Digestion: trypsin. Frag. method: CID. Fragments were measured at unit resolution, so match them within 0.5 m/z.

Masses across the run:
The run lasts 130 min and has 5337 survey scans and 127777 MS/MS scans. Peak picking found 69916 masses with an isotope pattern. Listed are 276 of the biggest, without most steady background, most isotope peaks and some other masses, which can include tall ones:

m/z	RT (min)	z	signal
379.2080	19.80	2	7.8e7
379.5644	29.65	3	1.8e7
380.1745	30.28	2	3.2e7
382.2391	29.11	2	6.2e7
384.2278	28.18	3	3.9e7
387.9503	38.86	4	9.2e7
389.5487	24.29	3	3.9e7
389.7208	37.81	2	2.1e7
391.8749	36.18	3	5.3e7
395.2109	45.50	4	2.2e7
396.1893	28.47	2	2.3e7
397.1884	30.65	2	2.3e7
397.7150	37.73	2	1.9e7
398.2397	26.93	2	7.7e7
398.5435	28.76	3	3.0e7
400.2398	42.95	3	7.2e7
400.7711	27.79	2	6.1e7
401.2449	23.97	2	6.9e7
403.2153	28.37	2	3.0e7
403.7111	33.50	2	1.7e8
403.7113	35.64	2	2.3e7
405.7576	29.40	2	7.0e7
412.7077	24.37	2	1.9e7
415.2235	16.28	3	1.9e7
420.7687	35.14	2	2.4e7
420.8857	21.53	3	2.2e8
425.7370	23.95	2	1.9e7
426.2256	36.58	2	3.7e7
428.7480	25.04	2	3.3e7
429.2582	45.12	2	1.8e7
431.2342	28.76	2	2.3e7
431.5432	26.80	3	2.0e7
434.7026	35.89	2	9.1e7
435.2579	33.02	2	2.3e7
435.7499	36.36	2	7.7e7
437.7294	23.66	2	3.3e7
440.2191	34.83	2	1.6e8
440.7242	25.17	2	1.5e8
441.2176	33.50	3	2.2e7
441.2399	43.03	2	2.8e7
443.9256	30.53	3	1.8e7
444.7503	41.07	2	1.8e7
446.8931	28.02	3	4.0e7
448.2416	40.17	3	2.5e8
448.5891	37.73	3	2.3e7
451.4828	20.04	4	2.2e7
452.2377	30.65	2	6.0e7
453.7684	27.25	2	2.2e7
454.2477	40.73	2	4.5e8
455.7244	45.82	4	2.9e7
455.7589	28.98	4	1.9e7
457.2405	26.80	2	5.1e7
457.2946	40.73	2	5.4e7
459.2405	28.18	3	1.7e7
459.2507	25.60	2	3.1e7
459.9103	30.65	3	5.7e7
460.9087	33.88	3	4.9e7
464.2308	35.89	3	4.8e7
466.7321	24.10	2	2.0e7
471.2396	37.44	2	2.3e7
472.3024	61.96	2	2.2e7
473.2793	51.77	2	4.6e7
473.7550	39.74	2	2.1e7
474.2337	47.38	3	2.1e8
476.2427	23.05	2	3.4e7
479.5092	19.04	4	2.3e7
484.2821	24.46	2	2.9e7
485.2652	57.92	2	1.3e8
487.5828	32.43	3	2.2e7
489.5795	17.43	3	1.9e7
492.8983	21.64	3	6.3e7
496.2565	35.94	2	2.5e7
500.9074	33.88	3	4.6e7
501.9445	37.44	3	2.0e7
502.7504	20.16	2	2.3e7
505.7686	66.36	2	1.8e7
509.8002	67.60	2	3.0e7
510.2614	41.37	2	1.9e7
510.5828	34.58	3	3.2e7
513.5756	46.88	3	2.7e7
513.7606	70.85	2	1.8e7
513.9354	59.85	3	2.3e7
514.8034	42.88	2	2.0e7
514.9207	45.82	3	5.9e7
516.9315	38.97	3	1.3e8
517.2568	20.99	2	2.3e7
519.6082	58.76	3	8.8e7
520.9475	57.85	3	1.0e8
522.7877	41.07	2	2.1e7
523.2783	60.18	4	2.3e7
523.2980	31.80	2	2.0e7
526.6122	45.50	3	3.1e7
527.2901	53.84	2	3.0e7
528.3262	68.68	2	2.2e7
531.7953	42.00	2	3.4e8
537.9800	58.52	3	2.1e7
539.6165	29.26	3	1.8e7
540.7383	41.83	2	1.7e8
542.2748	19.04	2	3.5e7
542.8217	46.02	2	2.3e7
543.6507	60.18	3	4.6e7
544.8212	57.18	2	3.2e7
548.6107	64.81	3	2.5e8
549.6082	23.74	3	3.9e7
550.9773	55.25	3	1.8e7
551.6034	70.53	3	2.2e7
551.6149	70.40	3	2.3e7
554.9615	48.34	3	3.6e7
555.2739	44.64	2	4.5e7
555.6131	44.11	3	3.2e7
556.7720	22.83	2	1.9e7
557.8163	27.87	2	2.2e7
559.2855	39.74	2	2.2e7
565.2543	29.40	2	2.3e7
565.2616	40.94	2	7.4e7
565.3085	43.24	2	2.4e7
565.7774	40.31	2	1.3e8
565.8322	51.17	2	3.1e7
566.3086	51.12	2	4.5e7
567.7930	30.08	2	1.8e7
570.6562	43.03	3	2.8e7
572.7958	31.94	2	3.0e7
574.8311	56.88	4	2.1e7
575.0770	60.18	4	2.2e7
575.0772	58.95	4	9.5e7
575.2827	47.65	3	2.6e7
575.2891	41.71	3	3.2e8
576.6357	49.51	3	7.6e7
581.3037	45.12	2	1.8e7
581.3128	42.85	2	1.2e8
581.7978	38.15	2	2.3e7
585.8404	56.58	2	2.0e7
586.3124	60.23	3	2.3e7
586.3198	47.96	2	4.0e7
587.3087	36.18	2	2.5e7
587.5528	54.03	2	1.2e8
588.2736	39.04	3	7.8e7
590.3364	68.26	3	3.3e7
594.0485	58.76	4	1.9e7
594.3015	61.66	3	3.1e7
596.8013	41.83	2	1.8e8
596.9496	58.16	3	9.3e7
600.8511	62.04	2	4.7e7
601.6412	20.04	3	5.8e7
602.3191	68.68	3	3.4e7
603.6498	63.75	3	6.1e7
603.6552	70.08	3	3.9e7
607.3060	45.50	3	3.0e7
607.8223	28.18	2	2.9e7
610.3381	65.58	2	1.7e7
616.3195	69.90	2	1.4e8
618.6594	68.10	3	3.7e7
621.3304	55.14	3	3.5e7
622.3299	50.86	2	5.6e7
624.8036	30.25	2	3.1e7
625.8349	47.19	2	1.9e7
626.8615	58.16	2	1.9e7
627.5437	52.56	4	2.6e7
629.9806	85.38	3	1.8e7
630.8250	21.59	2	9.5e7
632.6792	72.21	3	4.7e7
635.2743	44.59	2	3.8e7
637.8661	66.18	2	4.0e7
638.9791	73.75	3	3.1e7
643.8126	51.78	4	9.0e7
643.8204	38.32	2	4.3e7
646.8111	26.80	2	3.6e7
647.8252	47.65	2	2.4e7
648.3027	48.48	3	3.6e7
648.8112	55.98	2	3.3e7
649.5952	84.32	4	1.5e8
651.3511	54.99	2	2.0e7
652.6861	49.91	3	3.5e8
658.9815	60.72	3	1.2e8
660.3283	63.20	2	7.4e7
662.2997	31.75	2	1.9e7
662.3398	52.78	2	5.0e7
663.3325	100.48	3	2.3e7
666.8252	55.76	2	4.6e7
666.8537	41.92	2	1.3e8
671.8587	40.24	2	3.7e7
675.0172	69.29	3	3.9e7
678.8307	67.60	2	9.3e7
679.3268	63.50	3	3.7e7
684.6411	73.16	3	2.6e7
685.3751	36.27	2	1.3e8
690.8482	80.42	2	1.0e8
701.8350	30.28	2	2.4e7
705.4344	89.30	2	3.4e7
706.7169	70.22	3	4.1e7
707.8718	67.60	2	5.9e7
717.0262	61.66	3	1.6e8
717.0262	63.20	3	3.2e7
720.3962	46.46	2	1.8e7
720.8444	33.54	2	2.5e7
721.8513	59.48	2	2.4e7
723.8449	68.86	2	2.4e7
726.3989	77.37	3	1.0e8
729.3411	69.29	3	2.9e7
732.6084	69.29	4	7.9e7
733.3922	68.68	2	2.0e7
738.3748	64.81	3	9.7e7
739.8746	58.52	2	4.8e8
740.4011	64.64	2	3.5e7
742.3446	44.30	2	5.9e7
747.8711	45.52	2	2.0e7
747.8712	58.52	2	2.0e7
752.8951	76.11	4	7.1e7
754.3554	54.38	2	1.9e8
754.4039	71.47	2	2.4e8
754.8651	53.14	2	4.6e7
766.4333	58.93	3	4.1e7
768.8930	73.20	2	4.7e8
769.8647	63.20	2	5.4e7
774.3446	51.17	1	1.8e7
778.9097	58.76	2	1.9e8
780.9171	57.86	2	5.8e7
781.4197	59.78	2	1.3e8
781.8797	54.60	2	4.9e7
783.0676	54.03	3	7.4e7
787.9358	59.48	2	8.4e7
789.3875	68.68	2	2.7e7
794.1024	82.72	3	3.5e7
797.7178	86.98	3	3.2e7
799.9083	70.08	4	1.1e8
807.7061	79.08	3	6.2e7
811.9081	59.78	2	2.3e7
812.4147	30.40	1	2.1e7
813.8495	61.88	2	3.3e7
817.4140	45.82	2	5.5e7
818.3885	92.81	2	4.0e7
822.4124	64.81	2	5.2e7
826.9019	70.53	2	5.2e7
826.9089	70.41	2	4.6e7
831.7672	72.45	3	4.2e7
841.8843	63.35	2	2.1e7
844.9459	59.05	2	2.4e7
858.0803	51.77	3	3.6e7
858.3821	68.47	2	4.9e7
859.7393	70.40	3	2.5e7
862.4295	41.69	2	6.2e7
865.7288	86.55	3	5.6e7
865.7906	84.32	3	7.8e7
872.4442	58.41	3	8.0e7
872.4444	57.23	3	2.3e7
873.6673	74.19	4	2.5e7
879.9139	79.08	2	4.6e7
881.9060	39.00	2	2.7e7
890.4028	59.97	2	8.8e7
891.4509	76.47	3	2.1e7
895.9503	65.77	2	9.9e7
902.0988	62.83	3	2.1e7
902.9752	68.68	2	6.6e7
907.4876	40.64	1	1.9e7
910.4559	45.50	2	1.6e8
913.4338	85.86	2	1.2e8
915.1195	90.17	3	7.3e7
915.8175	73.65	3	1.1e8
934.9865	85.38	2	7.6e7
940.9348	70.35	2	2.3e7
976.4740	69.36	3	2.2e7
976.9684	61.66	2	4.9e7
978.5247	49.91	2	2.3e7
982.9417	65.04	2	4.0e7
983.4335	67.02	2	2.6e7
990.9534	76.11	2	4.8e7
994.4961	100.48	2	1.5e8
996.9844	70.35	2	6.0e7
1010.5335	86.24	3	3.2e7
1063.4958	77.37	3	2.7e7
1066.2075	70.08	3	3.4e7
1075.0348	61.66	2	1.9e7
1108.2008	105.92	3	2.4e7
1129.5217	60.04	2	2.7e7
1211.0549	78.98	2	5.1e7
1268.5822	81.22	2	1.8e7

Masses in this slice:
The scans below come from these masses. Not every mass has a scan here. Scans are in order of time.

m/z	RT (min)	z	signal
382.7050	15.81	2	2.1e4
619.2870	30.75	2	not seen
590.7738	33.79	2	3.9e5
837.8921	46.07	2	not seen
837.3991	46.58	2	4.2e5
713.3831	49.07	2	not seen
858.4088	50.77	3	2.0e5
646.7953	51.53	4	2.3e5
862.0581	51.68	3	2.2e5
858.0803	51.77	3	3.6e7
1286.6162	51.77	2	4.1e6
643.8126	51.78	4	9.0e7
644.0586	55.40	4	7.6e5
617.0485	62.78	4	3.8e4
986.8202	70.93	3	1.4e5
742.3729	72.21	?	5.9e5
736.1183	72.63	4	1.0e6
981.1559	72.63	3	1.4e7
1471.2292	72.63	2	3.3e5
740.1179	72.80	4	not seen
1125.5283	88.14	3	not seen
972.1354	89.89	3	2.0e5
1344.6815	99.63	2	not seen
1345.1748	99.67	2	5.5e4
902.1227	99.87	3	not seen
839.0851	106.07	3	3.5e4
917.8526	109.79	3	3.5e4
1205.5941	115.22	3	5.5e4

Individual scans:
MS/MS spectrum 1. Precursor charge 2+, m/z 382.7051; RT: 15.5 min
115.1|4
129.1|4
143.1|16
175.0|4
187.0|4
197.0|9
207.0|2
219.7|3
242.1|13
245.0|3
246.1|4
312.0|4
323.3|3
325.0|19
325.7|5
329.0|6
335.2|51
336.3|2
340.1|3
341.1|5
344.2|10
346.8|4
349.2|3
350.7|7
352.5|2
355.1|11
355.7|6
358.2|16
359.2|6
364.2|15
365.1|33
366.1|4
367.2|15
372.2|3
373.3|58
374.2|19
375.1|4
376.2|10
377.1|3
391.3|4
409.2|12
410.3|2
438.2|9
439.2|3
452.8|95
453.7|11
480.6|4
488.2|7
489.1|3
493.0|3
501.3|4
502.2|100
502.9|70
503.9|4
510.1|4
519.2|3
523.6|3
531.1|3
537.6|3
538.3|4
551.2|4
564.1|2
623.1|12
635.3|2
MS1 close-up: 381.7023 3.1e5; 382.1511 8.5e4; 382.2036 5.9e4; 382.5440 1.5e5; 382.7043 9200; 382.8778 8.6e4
ID: no confident match

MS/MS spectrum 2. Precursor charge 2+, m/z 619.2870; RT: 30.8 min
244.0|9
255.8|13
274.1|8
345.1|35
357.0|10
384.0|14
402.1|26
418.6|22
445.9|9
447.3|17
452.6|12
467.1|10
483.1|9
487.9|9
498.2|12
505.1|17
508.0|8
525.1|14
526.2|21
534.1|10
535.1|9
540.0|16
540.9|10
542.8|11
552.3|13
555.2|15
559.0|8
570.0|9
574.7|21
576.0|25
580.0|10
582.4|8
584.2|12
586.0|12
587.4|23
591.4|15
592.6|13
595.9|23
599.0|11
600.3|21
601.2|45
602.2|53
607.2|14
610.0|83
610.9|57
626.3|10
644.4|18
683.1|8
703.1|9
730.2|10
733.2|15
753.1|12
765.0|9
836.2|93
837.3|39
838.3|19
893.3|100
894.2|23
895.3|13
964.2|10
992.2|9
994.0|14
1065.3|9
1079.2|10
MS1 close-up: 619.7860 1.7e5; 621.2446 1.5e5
ID: ASDAGPYAC(cam)VAR [0.99]
Peak labels: 505.1 y4 | 836.2 y7 | 418.6 y7(2+) | 893.3 y8 | 447.3 y8(2+) | 274.1 b3 | 402.1 b5 | 733.2 b8 | 559.0 y5-17 | 384.0 b5-18 | 345.1 y3 or b4 | 610.0 prec-18(2+) | 837.3 y7+i | 894.2 y8+i

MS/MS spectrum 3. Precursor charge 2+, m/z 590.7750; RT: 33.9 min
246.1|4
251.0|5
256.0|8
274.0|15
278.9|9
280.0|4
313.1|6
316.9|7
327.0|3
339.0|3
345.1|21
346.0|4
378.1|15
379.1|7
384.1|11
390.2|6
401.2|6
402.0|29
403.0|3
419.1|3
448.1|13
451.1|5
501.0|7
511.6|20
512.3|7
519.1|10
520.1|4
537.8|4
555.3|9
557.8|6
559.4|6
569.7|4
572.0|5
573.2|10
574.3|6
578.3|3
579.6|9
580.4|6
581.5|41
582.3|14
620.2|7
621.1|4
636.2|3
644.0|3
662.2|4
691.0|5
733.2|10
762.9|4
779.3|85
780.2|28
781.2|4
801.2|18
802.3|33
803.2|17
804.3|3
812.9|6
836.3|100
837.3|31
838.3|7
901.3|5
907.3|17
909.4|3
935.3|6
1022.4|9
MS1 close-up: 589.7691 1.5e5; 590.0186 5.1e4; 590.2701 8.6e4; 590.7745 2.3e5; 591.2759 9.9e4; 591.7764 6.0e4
Against scan 2, this peptide measures about 57.02 Da lighter. The peaks in common include scan 2's b3, b5 and b8. Moved by the same mass, divided by the ion's charge: that scan's y4 to 448.1, y7 to 779.3, y7(2+) to 390.2.
ID: ASDAGPYACVAR [0.99]
Peak labels: 448.1 y4 | 519.1 y5 | 779.3 y7 | 390.2 y7(2+) | 907.3 y9 | 1022.4 y10 | 511.6 y10(2+) | 555.3 y11(2+) | 274.0 b3 | 402.0 b5 | 662.2 b7 | 733.2 b8 | 935.3 b10 | 256.0 b3-18 | 327.0 b4-18 | 384.1 b5-18 | 316.9 a4 | 345.1 b4 or y3 | 836.3 y8 or b9 | 581.5 prec-18(2+) | 403.0 b5+i | 520.1 y5+i | 780.2 y7+i

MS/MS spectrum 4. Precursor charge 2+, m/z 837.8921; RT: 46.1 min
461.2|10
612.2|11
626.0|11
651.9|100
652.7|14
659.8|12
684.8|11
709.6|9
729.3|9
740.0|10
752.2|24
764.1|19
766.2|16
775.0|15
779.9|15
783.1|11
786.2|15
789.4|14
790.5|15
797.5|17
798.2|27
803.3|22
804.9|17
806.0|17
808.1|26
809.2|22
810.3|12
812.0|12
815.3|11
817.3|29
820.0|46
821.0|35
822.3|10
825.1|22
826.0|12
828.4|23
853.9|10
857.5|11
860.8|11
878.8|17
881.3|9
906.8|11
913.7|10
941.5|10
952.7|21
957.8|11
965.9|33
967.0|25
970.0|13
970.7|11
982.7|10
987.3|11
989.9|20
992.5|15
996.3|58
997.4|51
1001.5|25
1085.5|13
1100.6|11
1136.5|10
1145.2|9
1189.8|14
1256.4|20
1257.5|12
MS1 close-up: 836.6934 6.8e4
ID: no confident match

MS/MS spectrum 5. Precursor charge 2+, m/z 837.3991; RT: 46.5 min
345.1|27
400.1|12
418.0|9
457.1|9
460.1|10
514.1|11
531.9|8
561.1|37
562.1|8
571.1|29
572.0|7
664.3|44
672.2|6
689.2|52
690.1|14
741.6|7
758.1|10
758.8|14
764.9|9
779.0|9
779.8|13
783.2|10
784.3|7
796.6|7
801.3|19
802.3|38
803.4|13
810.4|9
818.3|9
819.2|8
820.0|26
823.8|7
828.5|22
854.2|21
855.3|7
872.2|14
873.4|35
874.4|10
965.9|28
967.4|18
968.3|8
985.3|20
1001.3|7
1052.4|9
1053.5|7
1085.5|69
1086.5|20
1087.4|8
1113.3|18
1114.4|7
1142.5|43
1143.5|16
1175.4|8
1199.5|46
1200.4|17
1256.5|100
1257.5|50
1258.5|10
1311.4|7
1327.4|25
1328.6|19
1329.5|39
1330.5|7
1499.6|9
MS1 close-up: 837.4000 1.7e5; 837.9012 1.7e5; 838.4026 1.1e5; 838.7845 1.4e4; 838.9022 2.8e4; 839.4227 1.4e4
ID: TGGMAGGGPDALQTDGLR [0.99]
Peak labels: 345.1 y3 | 460.1 y4 | 561.1 y5 | 689.2 y6 | 802.3 y7 | 873.4 y8 | 1085.5 y10 | 1142.5 y11 | 1199.5 y12 | 1256.5 y13 | 1327.4 y14 | 664.3 y14(2+) | 418.0 b5 | 801.3 b10 | 872.2 b11 | 985.3 b12 | 1113.3 b13 | 1329.5 b15 | 1499.6 b17 | 672.2 y6-17 | 400.1 b5-18 | 457.1 b6-18 | 514.1 b7-18 | 571.1 b8-18 | 783.2 b10-18 | 854.2 b11-18 | 967.4 b12-18 | 1311.4 b15-18 | 828.5 prec-18(2+) | 562.1 y5+i | 572.0 b8-18+i | 690.1 y6+i | 803.4 y7+i | 874.4 y8+i | 968.3 b12-18+i | 1086.5 y10+i | 1114.4 b13+i | 1143.5 y11+i | 1200.4 y12+i | 1257.5 y13+i | 1328.6 y14+i | 1330.5 b15+i

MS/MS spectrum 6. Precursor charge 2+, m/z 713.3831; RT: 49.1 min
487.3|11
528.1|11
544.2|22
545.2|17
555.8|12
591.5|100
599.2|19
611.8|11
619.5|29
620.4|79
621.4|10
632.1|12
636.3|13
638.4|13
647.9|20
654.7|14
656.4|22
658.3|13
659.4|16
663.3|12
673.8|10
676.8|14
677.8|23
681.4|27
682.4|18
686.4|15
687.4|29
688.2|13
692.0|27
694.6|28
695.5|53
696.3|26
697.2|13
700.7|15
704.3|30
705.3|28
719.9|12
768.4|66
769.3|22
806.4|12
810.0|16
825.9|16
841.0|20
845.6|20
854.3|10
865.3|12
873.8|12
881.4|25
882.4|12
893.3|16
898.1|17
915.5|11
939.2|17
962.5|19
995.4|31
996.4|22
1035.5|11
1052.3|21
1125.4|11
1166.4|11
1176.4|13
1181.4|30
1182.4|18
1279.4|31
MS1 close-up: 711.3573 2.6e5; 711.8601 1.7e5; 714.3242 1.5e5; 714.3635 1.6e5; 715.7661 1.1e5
ID: MIADNISHGLNLK [0.90]
Peak labels: 487.3 y4 | 544.2 y5 | 681.4 y6 | 768.4 y7 | 881.4 y8 | 995.4 y9 | 555.8 y10(2+) | 1181.4 y11 | 591.5 y11(2+) | 647.9 y12(2+) | 658.3 b6 | 939.2 b9 | 1052.3 b10 | 1166.4 b11 | 1279.4 b12 | 528.1 b5-17 | 865.3 b8-17 | 1035.5 b10-17 | 704.3 prec-18(2+) | 769.3 y7+i | 996.4 y9+i | 1182.4 y11+i

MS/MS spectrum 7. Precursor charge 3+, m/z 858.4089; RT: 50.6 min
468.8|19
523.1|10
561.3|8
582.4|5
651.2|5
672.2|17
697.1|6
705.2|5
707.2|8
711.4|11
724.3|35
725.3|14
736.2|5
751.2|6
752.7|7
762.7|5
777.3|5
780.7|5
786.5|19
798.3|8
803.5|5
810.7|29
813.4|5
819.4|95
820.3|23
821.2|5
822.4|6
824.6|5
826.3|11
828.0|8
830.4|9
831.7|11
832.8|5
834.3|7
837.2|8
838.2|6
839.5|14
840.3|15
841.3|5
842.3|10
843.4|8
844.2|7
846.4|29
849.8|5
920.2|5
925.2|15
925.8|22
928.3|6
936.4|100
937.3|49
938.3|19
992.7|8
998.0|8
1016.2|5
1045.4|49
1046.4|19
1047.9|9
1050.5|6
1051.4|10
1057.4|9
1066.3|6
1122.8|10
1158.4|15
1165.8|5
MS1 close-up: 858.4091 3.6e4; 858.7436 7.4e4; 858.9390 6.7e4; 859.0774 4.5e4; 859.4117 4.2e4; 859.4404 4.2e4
ID: TDLNHENLKGGDDLDPN(deam)YVLSSR [0.40]; other [0.60]
Peak labels: 561.3 y5 | 724.3 y6 | 839.5 y7 | 936.4 y8 | 468.8 y8(2+) | 1051.4 y9 | 1122.8 y20(2+) | 786.5 y21(3+) | 925.8 b17(2+) | 819.4 b15(2+) or y15(2+) | 1047.9 b19-17(2+) or b19-18(2+) | 725.3 y6+i

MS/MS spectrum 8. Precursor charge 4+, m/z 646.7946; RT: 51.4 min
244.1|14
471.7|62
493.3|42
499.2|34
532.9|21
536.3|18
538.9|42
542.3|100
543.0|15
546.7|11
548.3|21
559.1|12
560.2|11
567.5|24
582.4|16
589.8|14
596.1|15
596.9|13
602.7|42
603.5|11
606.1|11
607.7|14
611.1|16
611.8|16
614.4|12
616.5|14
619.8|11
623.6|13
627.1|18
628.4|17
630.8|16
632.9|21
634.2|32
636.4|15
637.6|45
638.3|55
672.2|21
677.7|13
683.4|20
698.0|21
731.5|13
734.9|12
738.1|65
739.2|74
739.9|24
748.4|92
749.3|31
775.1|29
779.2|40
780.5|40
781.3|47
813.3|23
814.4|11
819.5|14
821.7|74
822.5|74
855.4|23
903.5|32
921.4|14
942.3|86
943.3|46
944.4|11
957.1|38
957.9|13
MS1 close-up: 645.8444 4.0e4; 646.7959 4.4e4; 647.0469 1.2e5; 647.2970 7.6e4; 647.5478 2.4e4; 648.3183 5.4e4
ID: TRDDALPDSHSAQTFYENYEPK [0.99]
Peak labels: 244.1 y2 | 536.3 y4 | 779.2 y6 | 942.3 y7 | 471.7 y7(2+) | 739.2 y12(2+) | 538.9 y13(3+) | 957.1 y16(2+) | 638.3 y16(3+) | 559.1 b5 | 672.2 b6 | 634.2 b12(2+) | 698.0 b13(2+) | 748.4 b14(2+) | 821.7 b15(2+) | 903.5 b16(2+) | 602.7 b16(3+) | 781.3 b20(3+) | 738.1 y19(3+) or b19(3+) | 943.3 y7+i

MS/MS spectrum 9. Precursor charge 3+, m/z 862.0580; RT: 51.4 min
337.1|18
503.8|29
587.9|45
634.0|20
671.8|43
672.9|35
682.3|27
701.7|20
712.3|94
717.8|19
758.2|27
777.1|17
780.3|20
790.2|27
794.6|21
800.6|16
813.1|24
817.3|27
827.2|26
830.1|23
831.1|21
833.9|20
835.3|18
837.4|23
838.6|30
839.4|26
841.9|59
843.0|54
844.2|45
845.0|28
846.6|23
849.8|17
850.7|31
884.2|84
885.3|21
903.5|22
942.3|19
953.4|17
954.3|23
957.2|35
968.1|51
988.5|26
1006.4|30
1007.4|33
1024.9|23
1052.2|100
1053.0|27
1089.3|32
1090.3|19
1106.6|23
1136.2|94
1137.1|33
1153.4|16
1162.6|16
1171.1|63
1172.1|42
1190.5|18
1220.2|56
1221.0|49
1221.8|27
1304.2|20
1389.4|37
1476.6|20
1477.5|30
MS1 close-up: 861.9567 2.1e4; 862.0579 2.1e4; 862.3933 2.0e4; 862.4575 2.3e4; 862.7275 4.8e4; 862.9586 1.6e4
Same neutral mass as scan 8, in a different charge state and at about the same time. Recurring here: scan 8's b12(2+), b16(2+), y7 and y16(2+).
ID: TRDDALPDSHSAQTFYENYEPK [0.99]
Peak labels: 942.3 y7 | 1089.3 y8 | 1190.5 y9 | 1389.4 y11 | 1476.6 y12 | 850.7 y14(2+) | 957.2 y16(2+) | 884.2 b8 | 634.0 b12(2+) | 903.5 b16(2+) | 968.1 b17(2+) | 1024.9 b18(2+) | 1171.1 b20(2+) | 953.4 b9-18 | 954.3 b9-17 | 1477.5 b14-18 | 1106.6 y19(2+) or b19(2+) | 885.3 b8+i

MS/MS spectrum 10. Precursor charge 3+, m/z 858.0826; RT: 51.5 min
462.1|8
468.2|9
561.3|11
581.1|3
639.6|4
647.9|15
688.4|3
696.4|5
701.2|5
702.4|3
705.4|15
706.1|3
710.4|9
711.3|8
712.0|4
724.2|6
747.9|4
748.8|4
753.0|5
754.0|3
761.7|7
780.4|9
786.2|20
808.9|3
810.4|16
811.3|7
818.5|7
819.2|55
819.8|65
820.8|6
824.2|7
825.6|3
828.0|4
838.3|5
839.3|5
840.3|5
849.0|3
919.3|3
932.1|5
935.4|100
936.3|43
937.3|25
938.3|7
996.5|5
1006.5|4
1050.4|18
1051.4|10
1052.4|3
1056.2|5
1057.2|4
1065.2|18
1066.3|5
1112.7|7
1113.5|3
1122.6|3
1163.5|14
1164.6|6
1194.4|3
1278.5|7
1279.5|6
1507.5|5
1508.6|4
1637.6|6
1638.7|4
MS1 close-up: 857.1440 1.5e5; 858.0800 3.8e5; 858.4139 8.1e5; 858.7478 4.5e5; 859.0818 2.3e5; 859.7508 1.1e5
ID: TDLNHENLKGGDDLDPNYVLSSR [0.99]
Peak labels: 462.1 y4 | 561.3 y5 | 724.2 y6 | 838.3 y7 | 935.4 y8 | 468.2 y8(2+) | 1050.4 y9 | 1163.5 y10 | 1278.5 y11 | 1507.5 y14 | 996.5 y18(2+) | 1065.2 y19(2+) | 786.2 y21(3+) | 581.1 b5 | 824.2 b7 | 647.9 b12(2+) | 705.4 b13(2+) | 761.7 b14(2+) | 1637.6 b15 | 819.8 b15(2+) | 1006.5 b18(2+) | 919.3 b8-18 | 810.4 b15-18(2+) | 710.4 y19(3+) or b6 | 936.3 y8+i | 1051.4 y9+i | 1164.6 y10+i | 1279.5 y11+i | 1508.6 y14+i | 1638.7 b15+i

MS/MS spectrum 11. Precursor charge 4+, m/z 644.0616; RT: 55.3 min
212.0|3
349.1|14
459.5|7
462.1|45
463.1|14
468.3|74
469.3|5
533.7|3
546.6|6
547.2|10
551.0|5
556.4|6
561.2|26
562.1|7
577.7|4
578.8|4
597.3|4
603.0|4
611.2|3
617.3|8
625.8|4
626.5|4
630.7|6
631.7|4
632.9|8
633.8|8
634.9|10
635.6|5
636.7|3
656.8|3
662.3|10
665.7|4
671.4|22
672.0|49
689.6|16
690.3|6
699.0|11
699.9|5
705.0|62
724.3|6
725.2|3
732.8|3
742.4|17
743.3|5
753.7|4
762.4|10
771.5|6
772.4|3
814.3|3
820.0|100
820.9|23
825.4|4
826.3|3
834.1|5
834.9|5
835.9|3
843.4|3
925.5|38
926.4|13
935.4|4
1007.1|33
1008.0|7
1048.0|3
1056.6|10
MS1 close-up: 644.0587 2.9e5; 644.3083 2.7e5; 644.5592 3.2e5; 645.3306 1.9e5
ID: TDLNHEN(deam)LKGGDDLDPNYVLSSR [0.45]; TDLN(deam)HENLKGGDDLDPNYVLSSR [0.40]; other [0.15]
Same sequence; the site is what is uncertain.
Peak labels (first sequence): 349.1 y3 | 462.1 y4 | 561.2 y5 | 724.3 y6 | 935.4 y8 | 468.3 y8(2+) | 825.4 b7 | 762.4 b14(2+) | 820.0 b15(2+) | 547.2 b15(3+) | 925.5 b17(2+) | 617.3 b17(3+) | 1007.1 b18(2+) | 672.0 b18(3+) | 742.4 b20(3+) | 1056.6 b19(2+) or y19-18(2+) | 463.1 y4+i | 725.2 y6+i

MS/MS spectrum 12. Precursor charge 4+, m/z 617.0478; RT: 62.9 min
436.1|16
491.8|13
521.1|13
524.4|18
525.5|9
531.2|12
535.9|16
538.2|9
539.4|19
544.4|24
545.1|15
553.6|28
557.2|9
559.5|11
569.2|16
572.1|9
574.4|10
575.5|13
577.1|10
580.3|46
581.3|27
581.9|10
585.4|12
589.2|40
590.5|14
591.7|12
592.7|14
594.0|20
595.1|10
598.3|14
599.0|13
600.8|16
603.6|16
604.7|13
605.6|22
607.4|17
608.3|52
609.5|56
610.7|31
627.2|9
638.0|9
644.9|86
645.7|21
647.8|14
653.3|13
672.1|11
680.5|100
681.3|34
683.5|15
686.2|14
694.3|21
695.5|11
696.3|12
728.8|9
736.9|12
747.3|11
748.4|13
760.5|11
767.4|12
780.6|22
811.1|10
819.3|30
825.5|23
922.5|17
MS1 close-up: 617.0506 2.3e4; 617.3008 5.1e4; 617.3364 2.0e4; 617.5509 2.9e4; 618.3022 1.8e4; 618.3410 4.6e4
ID: EKEQC(cam)C(cam)ASLAAGLPHFSSGLFR [0.90]
Peak labels: 609.5 y11(2+) | 644.9 y12(2+) | 680.5 y13(2+) | 780.6 y15(2+) | 589.2 b10(2+) | 736.9 y14(2+) or y20(3+)

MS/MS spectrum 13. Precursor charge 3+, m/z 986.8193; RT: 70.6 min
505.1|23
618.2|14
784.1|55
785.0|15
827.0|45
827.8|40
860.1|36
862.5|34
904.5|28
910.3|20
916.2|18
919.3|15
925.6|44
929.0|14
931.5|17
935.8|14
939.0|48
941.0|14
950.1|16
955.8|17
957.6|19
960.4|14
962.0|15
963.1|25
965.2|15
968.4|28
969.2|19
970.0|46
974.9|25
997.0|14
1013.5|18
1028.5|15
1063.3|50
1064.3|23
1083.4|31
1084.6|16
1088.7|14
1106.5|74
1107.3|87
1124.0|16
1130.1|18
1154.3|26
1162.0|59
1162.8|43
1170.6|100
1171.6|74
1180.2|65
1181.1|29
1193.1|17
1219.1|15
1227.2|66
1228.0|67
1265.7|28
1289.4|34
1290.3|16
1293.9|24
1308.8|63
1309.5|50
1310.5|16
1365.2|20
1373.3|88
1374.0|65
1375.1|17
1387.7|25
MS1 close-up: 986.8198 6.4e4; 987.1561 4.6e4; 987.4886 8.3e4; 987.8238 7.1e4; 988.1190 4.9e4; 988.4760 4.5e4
ID: IVEYLQSYDEITAM(ox)TGDGVNDAPALKK with an M+1 precursor [0.70]; other [0.30]
Peak labels: 955.8 y9 | 1063.3 y20(2+) | 1106.5 y21(2+) | 1170.6 y22(2+) | 1227.2 y23(2+) | 1308.8 y24(2+) | 1373.3 y25(2+) | 505.1 b4 | 618.2 b5

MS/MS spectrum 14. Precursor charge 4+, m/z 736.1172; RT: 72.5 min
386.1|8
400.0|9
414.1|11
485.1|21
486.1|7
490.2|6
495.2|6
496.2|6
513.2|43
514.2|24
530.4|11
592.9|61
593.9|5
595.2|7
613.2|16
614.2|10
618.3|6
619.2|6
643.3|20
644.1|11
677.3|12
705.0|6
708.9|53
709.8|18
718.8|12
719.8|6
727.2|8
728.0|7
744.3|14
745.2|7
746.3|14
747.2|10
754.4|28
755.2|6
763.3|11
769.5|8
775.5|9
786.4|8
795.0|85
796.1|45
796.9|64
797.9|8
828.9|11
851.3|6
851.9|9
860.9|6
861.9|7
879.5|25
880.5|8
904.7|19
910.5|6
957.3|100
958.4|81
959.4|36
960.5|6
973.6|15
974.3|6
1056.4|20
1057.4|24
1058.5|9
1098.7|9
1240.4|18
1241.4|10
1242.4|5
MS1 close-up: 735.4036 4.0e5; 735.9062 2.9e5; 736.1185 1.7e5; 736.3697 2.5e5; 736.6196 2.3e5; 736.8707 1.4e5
ID: IVEYLQSYDEITAMTGDGVNDAPALKK [0.90]
Peak labels: 592.9 y12(2+) | 643.3 y13(2+) | 708.9 y14(2+) | 744.3 y15(2+) | 795.0 y16(2+) | 530.4 y16(3+) | 851.9 y17(2+) | 973.6 y19(2+) | 1098.7 y21(2+) | 775.5 y22(3+) | 618.3 b5 | 746.3 b6 | 1240.4 b10 | 763.3 b13(2+) | 828.9 b14(2+) | 879.5 b15(2+) | 754.4 b13-18(2+) | 1241.4 b10+i

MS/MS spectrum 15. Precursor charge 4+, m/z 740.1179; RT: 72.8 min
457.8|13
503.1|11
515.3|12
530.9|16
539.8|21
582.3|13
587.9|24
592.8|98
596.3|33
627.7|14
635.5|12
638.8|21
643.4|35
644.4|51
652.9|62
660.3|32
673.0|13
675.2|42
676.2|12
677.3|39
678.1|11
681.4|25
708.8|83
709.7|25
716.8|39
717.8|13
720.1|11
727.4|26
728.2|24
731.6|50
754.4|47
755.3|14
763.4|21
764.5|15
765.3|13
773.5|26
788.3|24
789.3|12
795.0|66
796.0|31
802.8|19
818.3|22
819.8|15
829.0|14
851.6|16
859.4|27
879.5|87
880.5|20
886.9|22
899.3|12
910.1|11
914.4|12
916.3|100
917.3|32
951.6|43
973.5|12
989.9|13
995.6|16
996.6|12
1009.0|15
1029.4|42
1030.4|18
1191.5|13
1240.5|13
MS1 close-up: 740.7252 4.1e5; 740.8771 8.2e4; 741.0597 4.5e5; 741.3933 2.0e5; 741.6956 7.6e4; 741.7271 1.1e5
Compared with scan 14, the neutral mass is about 16.00 Da heavier. Shared peaks include scan 14's b10, b13(2+), y12(2+) and y13(2+). Shifted by that mass, divided by the ion's charge: that scan's y14(2+) to 716.8, y16(2+) to 802.8.
ID: IVEYLQSYDEITAM(ox)TGDGVNDAPALKK [0.90]
Peak labels: 592.8 y12(2+) | 643.4 y13(2+) | 716.8 y14(2+) | 802.8 y16(2+) | 859.4 y17(2+) | 1240.5 b10 | 763.4 b13(2+) | 916.3 b16(2+) | 973.5 b17(2+) | 754.4 b13-18(2+)

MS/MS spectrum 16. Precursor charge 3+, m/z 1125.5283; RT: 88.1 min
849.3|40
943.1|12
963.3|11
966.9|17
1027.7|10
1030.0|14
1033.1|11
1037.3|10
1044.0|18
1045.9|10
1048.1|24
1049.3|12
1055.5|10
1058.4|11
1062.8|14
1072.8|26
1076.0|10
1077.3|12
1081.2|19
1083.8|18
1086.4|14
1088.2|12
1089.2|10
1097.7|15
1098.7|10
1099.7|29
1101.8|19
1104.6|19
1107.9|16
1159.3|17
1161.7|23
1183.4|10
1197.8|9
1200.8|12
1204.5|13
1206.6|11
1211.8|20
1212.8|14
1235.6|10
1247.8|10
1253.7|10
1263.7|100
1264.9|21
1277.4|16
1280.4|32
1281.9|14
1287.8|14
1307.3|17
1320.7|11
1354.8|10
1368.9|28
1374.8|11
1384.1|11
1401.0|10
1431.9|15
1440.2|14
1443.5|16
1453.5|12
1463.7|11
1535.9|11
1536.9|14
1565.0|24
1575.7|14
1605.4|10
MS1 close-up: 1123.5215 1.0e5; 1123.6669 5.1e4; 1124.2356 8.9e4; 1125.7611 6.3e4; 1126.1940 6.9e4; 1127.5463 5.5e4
ID: KPQN(deam)GIPLPPQIFNEEQYC(cam)GDFDSFFSAK [0.75]; KPQ(deam)NGIPLPPQIFNEEQYC(cam)GDFDSFFSAK [0.10]; other [0.15]
Same sequence; the site is what is uncertain.
Peak labels (first sequence): 1280.4 y11 | 1443.5 y12 | 1045.9 y17(2+) | 1263.7 y21(2+) | 1368.9 y23(2+) | 849.3 b8 | 1431.9 b13 | 1048.1 b18(2+) | 1287.8 b22(2+) | 1535.9 b26(2+)

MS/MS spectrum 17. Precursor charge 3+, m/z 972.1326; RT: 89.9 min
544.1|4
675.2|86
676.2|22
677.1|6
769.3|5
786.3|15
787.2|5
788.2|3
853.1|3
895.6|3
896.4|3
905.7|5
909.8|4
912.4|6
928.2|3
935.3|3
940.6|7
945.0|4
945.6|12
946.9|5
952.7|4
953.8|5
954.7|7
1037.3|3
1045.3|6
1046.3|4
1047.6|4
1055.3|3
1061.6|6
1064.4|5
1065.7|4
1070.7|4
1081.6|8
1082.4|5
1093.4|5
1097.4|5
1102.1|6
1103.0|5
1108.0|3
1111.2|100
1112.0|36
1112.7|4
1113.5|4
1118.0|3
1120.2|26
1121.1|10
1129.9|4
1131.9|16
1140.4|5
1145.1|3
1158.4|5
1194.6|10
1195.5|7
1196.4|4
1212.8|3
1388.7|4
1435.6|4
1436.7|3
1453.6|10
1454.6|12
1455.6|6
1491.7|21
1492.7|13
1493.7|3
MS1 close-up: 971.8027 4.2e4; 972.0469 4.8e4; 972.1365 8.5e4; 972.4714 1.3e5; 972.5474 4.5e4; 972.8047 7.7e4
ID: GWVSENIPVVITTEPTEDATVPESDDL with an M+1 precursor [0.75]; other [0.25]
Peak labels: 675.2 y6 | 1388.7 y13 | 786.3 b7 | 1081.6 b10 | 1194.6 b11 | 1120.2 b21(2+) | 769.3 b7-17 | 1064.4 b10-17 | 1111.2 b21-18(2+) | 676.2 y6+i | 787.2 b7+i | 1082.4 b10+i | 1195.5 b11+i

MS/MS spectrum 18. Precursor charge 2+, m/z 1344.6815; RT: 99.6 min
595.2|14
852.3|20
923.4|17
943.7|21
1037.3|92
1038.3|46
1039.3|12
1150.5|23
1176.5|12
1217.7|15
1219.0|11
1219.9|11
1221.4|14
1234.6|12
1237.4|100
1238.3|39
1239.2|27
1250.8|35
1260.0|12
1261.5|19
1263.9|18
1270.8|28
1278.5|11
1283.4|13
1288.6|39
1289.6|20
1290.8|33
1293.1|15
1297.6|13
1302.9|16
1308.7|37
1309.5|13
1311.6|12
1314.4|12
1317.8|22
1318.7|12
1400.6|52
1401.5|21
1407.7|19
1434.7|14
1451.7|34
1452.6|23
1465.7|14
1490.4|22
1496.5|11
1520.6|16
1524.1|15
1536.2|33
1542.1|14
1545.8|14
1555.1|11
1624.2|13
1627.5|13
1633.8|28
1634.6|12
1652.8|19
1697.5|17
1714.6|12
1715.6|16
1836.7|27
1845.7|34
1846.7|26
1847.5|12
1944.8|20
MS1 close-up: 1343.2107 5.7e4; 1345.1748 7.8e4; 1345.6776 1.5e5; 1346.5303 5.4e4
ID: TTSDLLLVMSNLYSLNAGSLTMSEK [0.90]
Peak labels: 595.2 y5 | 852.3 y8 | 923.4 y9 | 1037.3 y10 | 1150.5 y11 | 1237.4 y12 | 1400.6 y13 | 1845.7 y17 | 1944.8 y18 | 1288.6 b12 | 1451.7 b13 | 1234.6 y23-18(2+) | 1434.7 b13-17 | 1520.6 b14-18 | 1633.8 b15-18 | 1038.3 y10+i | 1238.3 y12+i | 1289.6 b12+i | 1401.5 y13+i | 1452.6 b13+i | 1634.6 b15-18+i | 1846.7 y17+i

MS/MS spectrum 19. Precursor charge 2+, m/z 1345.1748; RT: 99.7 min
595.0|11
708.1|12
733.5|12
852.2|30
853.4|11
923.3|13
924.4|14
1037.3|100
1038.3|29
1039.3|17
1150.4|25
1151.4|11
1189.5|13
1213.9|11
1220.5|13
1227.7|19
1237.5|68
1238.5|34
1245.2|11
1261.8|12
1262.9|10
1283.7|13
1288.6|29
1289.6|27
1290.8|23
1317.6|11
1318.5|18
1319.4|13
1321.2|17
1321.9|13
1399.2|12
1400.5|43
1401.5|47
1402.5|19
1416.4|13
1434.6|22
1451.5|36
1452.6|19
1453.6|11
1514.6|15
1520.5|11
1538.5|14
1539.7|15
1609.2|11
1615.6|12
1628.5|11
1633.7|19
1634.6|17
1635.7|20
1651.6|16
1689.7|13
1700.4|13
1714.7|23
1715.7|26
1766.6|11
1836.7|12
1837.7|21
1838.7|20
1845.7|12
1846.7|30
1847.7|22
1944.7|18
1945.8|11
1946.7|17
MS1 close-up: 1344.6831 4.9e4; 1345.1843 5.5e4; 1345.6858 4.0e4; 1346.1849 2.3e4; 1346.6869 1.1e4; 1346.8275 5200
ID: TTSDLLLVMSNLYSLN(deam)AGSLTMSEK [0.40]; TTSDLLLVMSN(deam)LYSLNAGSLTMSEK [0.25]; TTSDLLLVMSNLYSLNAGSLTMSEK with an M+1 precursor [0.15]; other [0.20]
Peak labels (first sequence): 595.0 y5 | 708.1 y6 | 852.2 y8 | 923.3 y9 | 1038.3 y10 | 1151.4 y11 | 1238.5 y12 | 1401.5 y13 | 1514.6 y14 | 1628.5 y15 | 1846.7 y17 | 1945.8 y18 | 1288.6 b12 | 1451.5 b13 | 1538.5 b14 | 1651.6 b15 | 1766.6 b16 | 1837.7 b17 | 1220.5 y12-18 | 1434.6 b13-17 | 1633.7 b15-18 | 853.4 y8+i | 1039.3 y10+i | 1289.6 b12+i | 1402.5 y13+i | 1452.6 b13+i | 1539.7 b14+i | 1838.7 b17+i | 1847.7 y17+i

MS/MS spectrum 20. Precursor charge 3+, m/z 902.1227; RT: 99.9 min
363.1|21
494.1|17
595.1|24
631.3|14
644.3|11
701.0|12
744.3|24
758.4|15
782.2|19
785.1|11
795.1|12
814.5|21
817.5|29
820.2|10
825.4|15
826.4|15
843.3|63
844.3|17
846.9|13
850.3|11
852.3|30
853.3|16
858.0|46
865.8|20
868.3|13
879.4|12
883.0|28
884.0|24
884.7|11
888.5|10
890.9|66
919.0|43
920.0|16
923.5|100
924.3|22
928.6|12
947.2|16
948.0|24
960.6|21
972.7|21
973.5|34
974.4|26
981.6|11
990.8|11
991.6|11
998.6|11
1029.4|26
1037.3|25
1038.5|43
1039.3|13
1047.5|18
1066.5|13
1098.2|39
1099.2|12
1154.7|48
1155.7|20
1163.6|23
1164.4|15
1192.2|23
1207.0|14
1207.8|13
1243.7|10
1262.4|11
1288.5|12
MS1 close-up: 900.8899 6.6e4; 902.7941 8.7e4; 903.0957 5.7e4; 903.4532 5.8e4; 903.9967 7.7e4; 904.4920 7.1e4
ID: TTSDLLLVMSNLYSLNAGSLTM(ox)SEK [0.85]; other [0.15]
Peak labels: 363.1 y3 | 868.3 y8 | 865.8 y16(2+) | 1037.3 y19(2+) | 631.3 b6 | 744.3 b7 | 843.3 b8 | 1288.5 b12 | 826.4 b15(2+) | 919.0 b17(2+) | 1047.5 b20(2+) | 1098.2 b21(2+) | 850.3 y8-18 | 825.4 b8-18 | 817.5 b15-18(2+) | 1038.5 b20-18(2+) | 844.3 b8+i

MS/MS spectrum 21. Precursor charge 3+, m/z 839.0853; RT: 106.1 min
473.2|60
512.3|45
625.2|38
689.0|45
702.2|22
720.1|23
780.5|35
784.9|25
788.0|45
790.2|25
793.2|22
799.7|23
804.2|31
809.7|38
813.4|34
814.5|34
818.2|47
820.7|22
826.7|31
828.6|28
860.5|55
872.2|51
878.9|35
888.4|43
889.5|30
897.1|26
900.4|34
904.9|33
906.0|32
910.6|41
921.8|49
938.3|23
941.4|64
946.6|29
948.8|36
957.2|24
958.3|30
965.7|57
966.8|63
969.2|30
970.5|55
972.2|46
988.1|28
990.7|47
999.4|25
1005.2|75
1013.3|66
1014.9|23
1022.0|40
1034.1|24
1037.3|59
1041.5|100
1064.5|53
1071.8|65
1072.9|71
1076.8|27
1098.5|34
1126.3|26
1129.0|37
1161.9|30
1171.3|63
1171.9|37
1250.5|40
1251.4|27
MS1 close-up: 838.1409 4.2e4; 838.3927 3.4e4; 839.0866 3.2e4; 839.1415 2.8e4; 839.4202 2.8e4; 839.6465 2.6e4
ID: AYTISVSSVEDTMSLLECLGQIR [0.85]; other [0.15]
Peak labels: 473.2 y4 | 689.0 y6 | 818.2 y7 | 804.2 y14(2+) | 897.1 y16(2+) | 990.7 y18(2+) | 1034.1 y19(2+) | 1037.3 b10 | 793.2 b15(2+) | 965.7 b18(2+) | 1022.0 b19(2+) | 1171.3 b22(2+)

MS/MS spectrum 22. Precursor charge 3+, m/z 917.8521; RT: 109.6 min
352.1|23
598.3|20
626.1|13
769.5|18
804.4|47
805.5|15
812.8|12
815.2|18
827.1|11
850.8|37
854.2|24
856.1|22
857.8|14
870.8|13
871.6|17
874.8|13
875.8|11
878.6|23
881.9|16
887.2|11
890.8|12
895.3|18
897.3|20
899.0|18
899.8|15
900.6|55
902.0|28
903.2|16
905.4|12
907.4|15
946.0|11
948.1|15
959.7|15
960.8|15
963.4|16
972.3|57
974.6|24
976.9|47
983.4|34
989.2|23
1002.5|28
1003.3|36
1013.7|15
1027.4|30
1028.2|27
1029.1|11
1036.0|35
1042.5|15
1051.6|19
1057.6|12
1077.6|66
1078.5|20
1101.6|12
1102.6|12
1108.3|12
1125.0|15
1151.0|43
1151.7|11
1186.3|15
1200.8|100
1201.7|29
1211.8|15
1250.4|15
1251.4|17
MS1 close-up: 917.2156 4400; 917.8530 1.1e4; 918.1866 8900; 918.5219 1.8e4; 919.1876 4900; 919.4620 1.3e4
ID: LPPNVVAIPDVVQAATGADILVFVVPH [0.60]; other [0.40]
Peak labels: 352.1 y3 | 598.3 y5 | 769.5 y15(2+) | 974.6 y19(2+) | 804.4 b8 | 857.8 b18(2+) | 1077.6 b22(2+) | 1151.0 b23(2+) | 1200.8 b24(2+) | 1250.4 b25(2+) | 805.5 b8+i

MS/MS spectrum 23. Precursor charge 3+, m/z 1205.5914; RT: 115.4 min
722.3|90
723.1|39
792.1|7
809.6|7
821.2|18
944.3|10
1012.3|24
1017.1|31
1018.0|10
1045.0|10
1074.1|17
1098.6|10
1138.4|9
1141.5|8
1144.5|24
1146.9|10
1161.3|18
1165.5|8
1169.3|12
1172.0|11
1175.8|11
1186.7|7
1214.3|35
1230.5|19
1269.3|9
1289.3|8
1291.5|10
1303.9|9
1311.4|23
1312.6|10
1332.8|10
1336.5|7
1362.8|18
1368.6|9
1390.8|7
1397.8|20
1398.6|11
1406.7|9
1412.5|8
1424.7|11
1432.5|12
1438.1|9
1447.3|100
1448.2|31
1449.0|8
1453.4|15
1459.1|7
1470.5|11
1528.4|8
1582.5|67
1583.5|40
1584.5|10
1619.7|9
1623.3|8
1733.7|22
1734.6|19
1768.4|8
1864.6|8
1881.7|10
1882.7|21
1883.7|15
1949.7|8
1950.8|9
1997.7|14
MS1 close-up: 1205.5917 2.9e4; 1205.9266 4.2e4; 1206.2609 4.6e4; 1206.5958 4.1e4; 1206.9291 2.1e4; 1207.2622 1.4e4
ID: AVAQDN(deam)TENPDLSIIWIDPDDFPLLVPYWEK [0.40]; AVAQDNTEN(deam)PDLSIIWIDPDDFPLLVPYWEK [0.35]; AVAQ(deam)DNTENPDLSIIWIDPDDFPLLVPYWEK [0.10]; other [0.15]
Same sequence; the site is what is uncertain.
Peak labels (first sequence): 722.3 y5 | 821.2 y6 | 1144.5 y9 | 1291.5 y10 | 809.6 y13(2+) | 1733.7 y14 | 1017.1 y16(2+) | 1230.5 y20(2+) | 1336.5 y22(2+) | 1623.3 y27(2+) | 944.3 b9 | 1269.3 b12 | 1582.5 b15 | 792.1 b15(2+) | 1881.7 b17 | 1397.8 b25(2+) | 1447.3 b26(2+) | 1438.1 b26-18(2+) | 723.1 y5+i | 1583.5 b15+i | 1734.6 y14+i

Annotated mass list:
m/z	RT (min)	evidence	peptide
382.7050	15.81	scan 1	unlabelled
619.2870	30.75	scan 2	ASDAGPYAC(cam)VAR
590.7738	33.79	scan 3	ASDAGPYACVAR
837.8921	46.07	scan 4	unlabelled
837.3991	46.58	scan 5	TGGMAGGGPDALQTDGLR
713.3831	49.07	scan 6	MIADNISHGLNLK
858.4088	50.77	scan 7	TDLNHENLKGGDDLDPN(deam)YVLSSR (only a guess)
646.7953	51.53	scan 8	TRDDALPDSHSAQTFYENYEPK
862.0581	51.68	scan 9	TRDDALPDSHSAQTFYENYEPK
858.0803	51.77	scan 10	TDLNHENLKGGDDLDPNYVLSSR
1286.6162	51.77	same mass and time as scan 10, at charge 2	TDLNHENLKGGDDLDPNYVLSSR
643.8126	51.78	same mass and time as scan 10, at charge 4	TDLNHENLKGGDDLDPNYVLSSR
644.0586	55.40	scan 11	TDLNHEN(deam)LKGGDDLDPNYVLSSR (site uncertain)
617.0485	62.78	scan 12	EKEQC(cam)C(cam)ASLAAGLPHFSSGLFR
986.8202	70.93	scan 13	IVEYLQSYDEITAM(ox)TGDGVNDAPALKK with an M+1 precursor (uncertain)
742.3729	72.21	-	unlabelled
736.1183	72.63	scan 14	IVEYLQSYDEITAMTGDGVNDAPALKK
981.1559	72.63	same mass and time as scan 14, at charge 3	IVEYLQSYDEITAMTGDGVNDAPALKK
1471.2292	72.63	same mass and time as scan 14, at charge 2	IVEYLQSYDEITAMTGDGVNDAPALKK
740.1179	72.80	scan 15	IVEYLQSYDEITAM(ox)TGDGVNDAPALKK
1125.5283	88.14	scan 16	KPQN(deam)GIPLPPQIFNEEQYC(cam)GDFDSFFSAK (site uncertain)
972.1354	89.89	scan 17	GWVSENIPVVITTEPTEDATVPESDDL with an M+1 precursor (uncertain)
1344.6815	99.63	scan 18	TTSDLLLVMSNLYSLNAGSLTMSEK
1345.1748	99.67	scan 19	TTSDLLLVMSNLYSLN(deam)AGSLTMSEK (modification uncertain)
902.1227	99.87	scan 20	TTSDLLLVMSNLYSLNAGSLTM(ox)SEK
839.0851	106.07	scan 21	AYTISVSSVEDTMSLLECLGQIR
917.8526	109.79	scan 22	LPPNVVAIPDVVQAATGADILVFVVPH (uncertain)
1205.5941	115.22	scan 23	AVAQDN(deam)TENPDLSIIWIDPDDFPLLVPYWEK (site uncertain)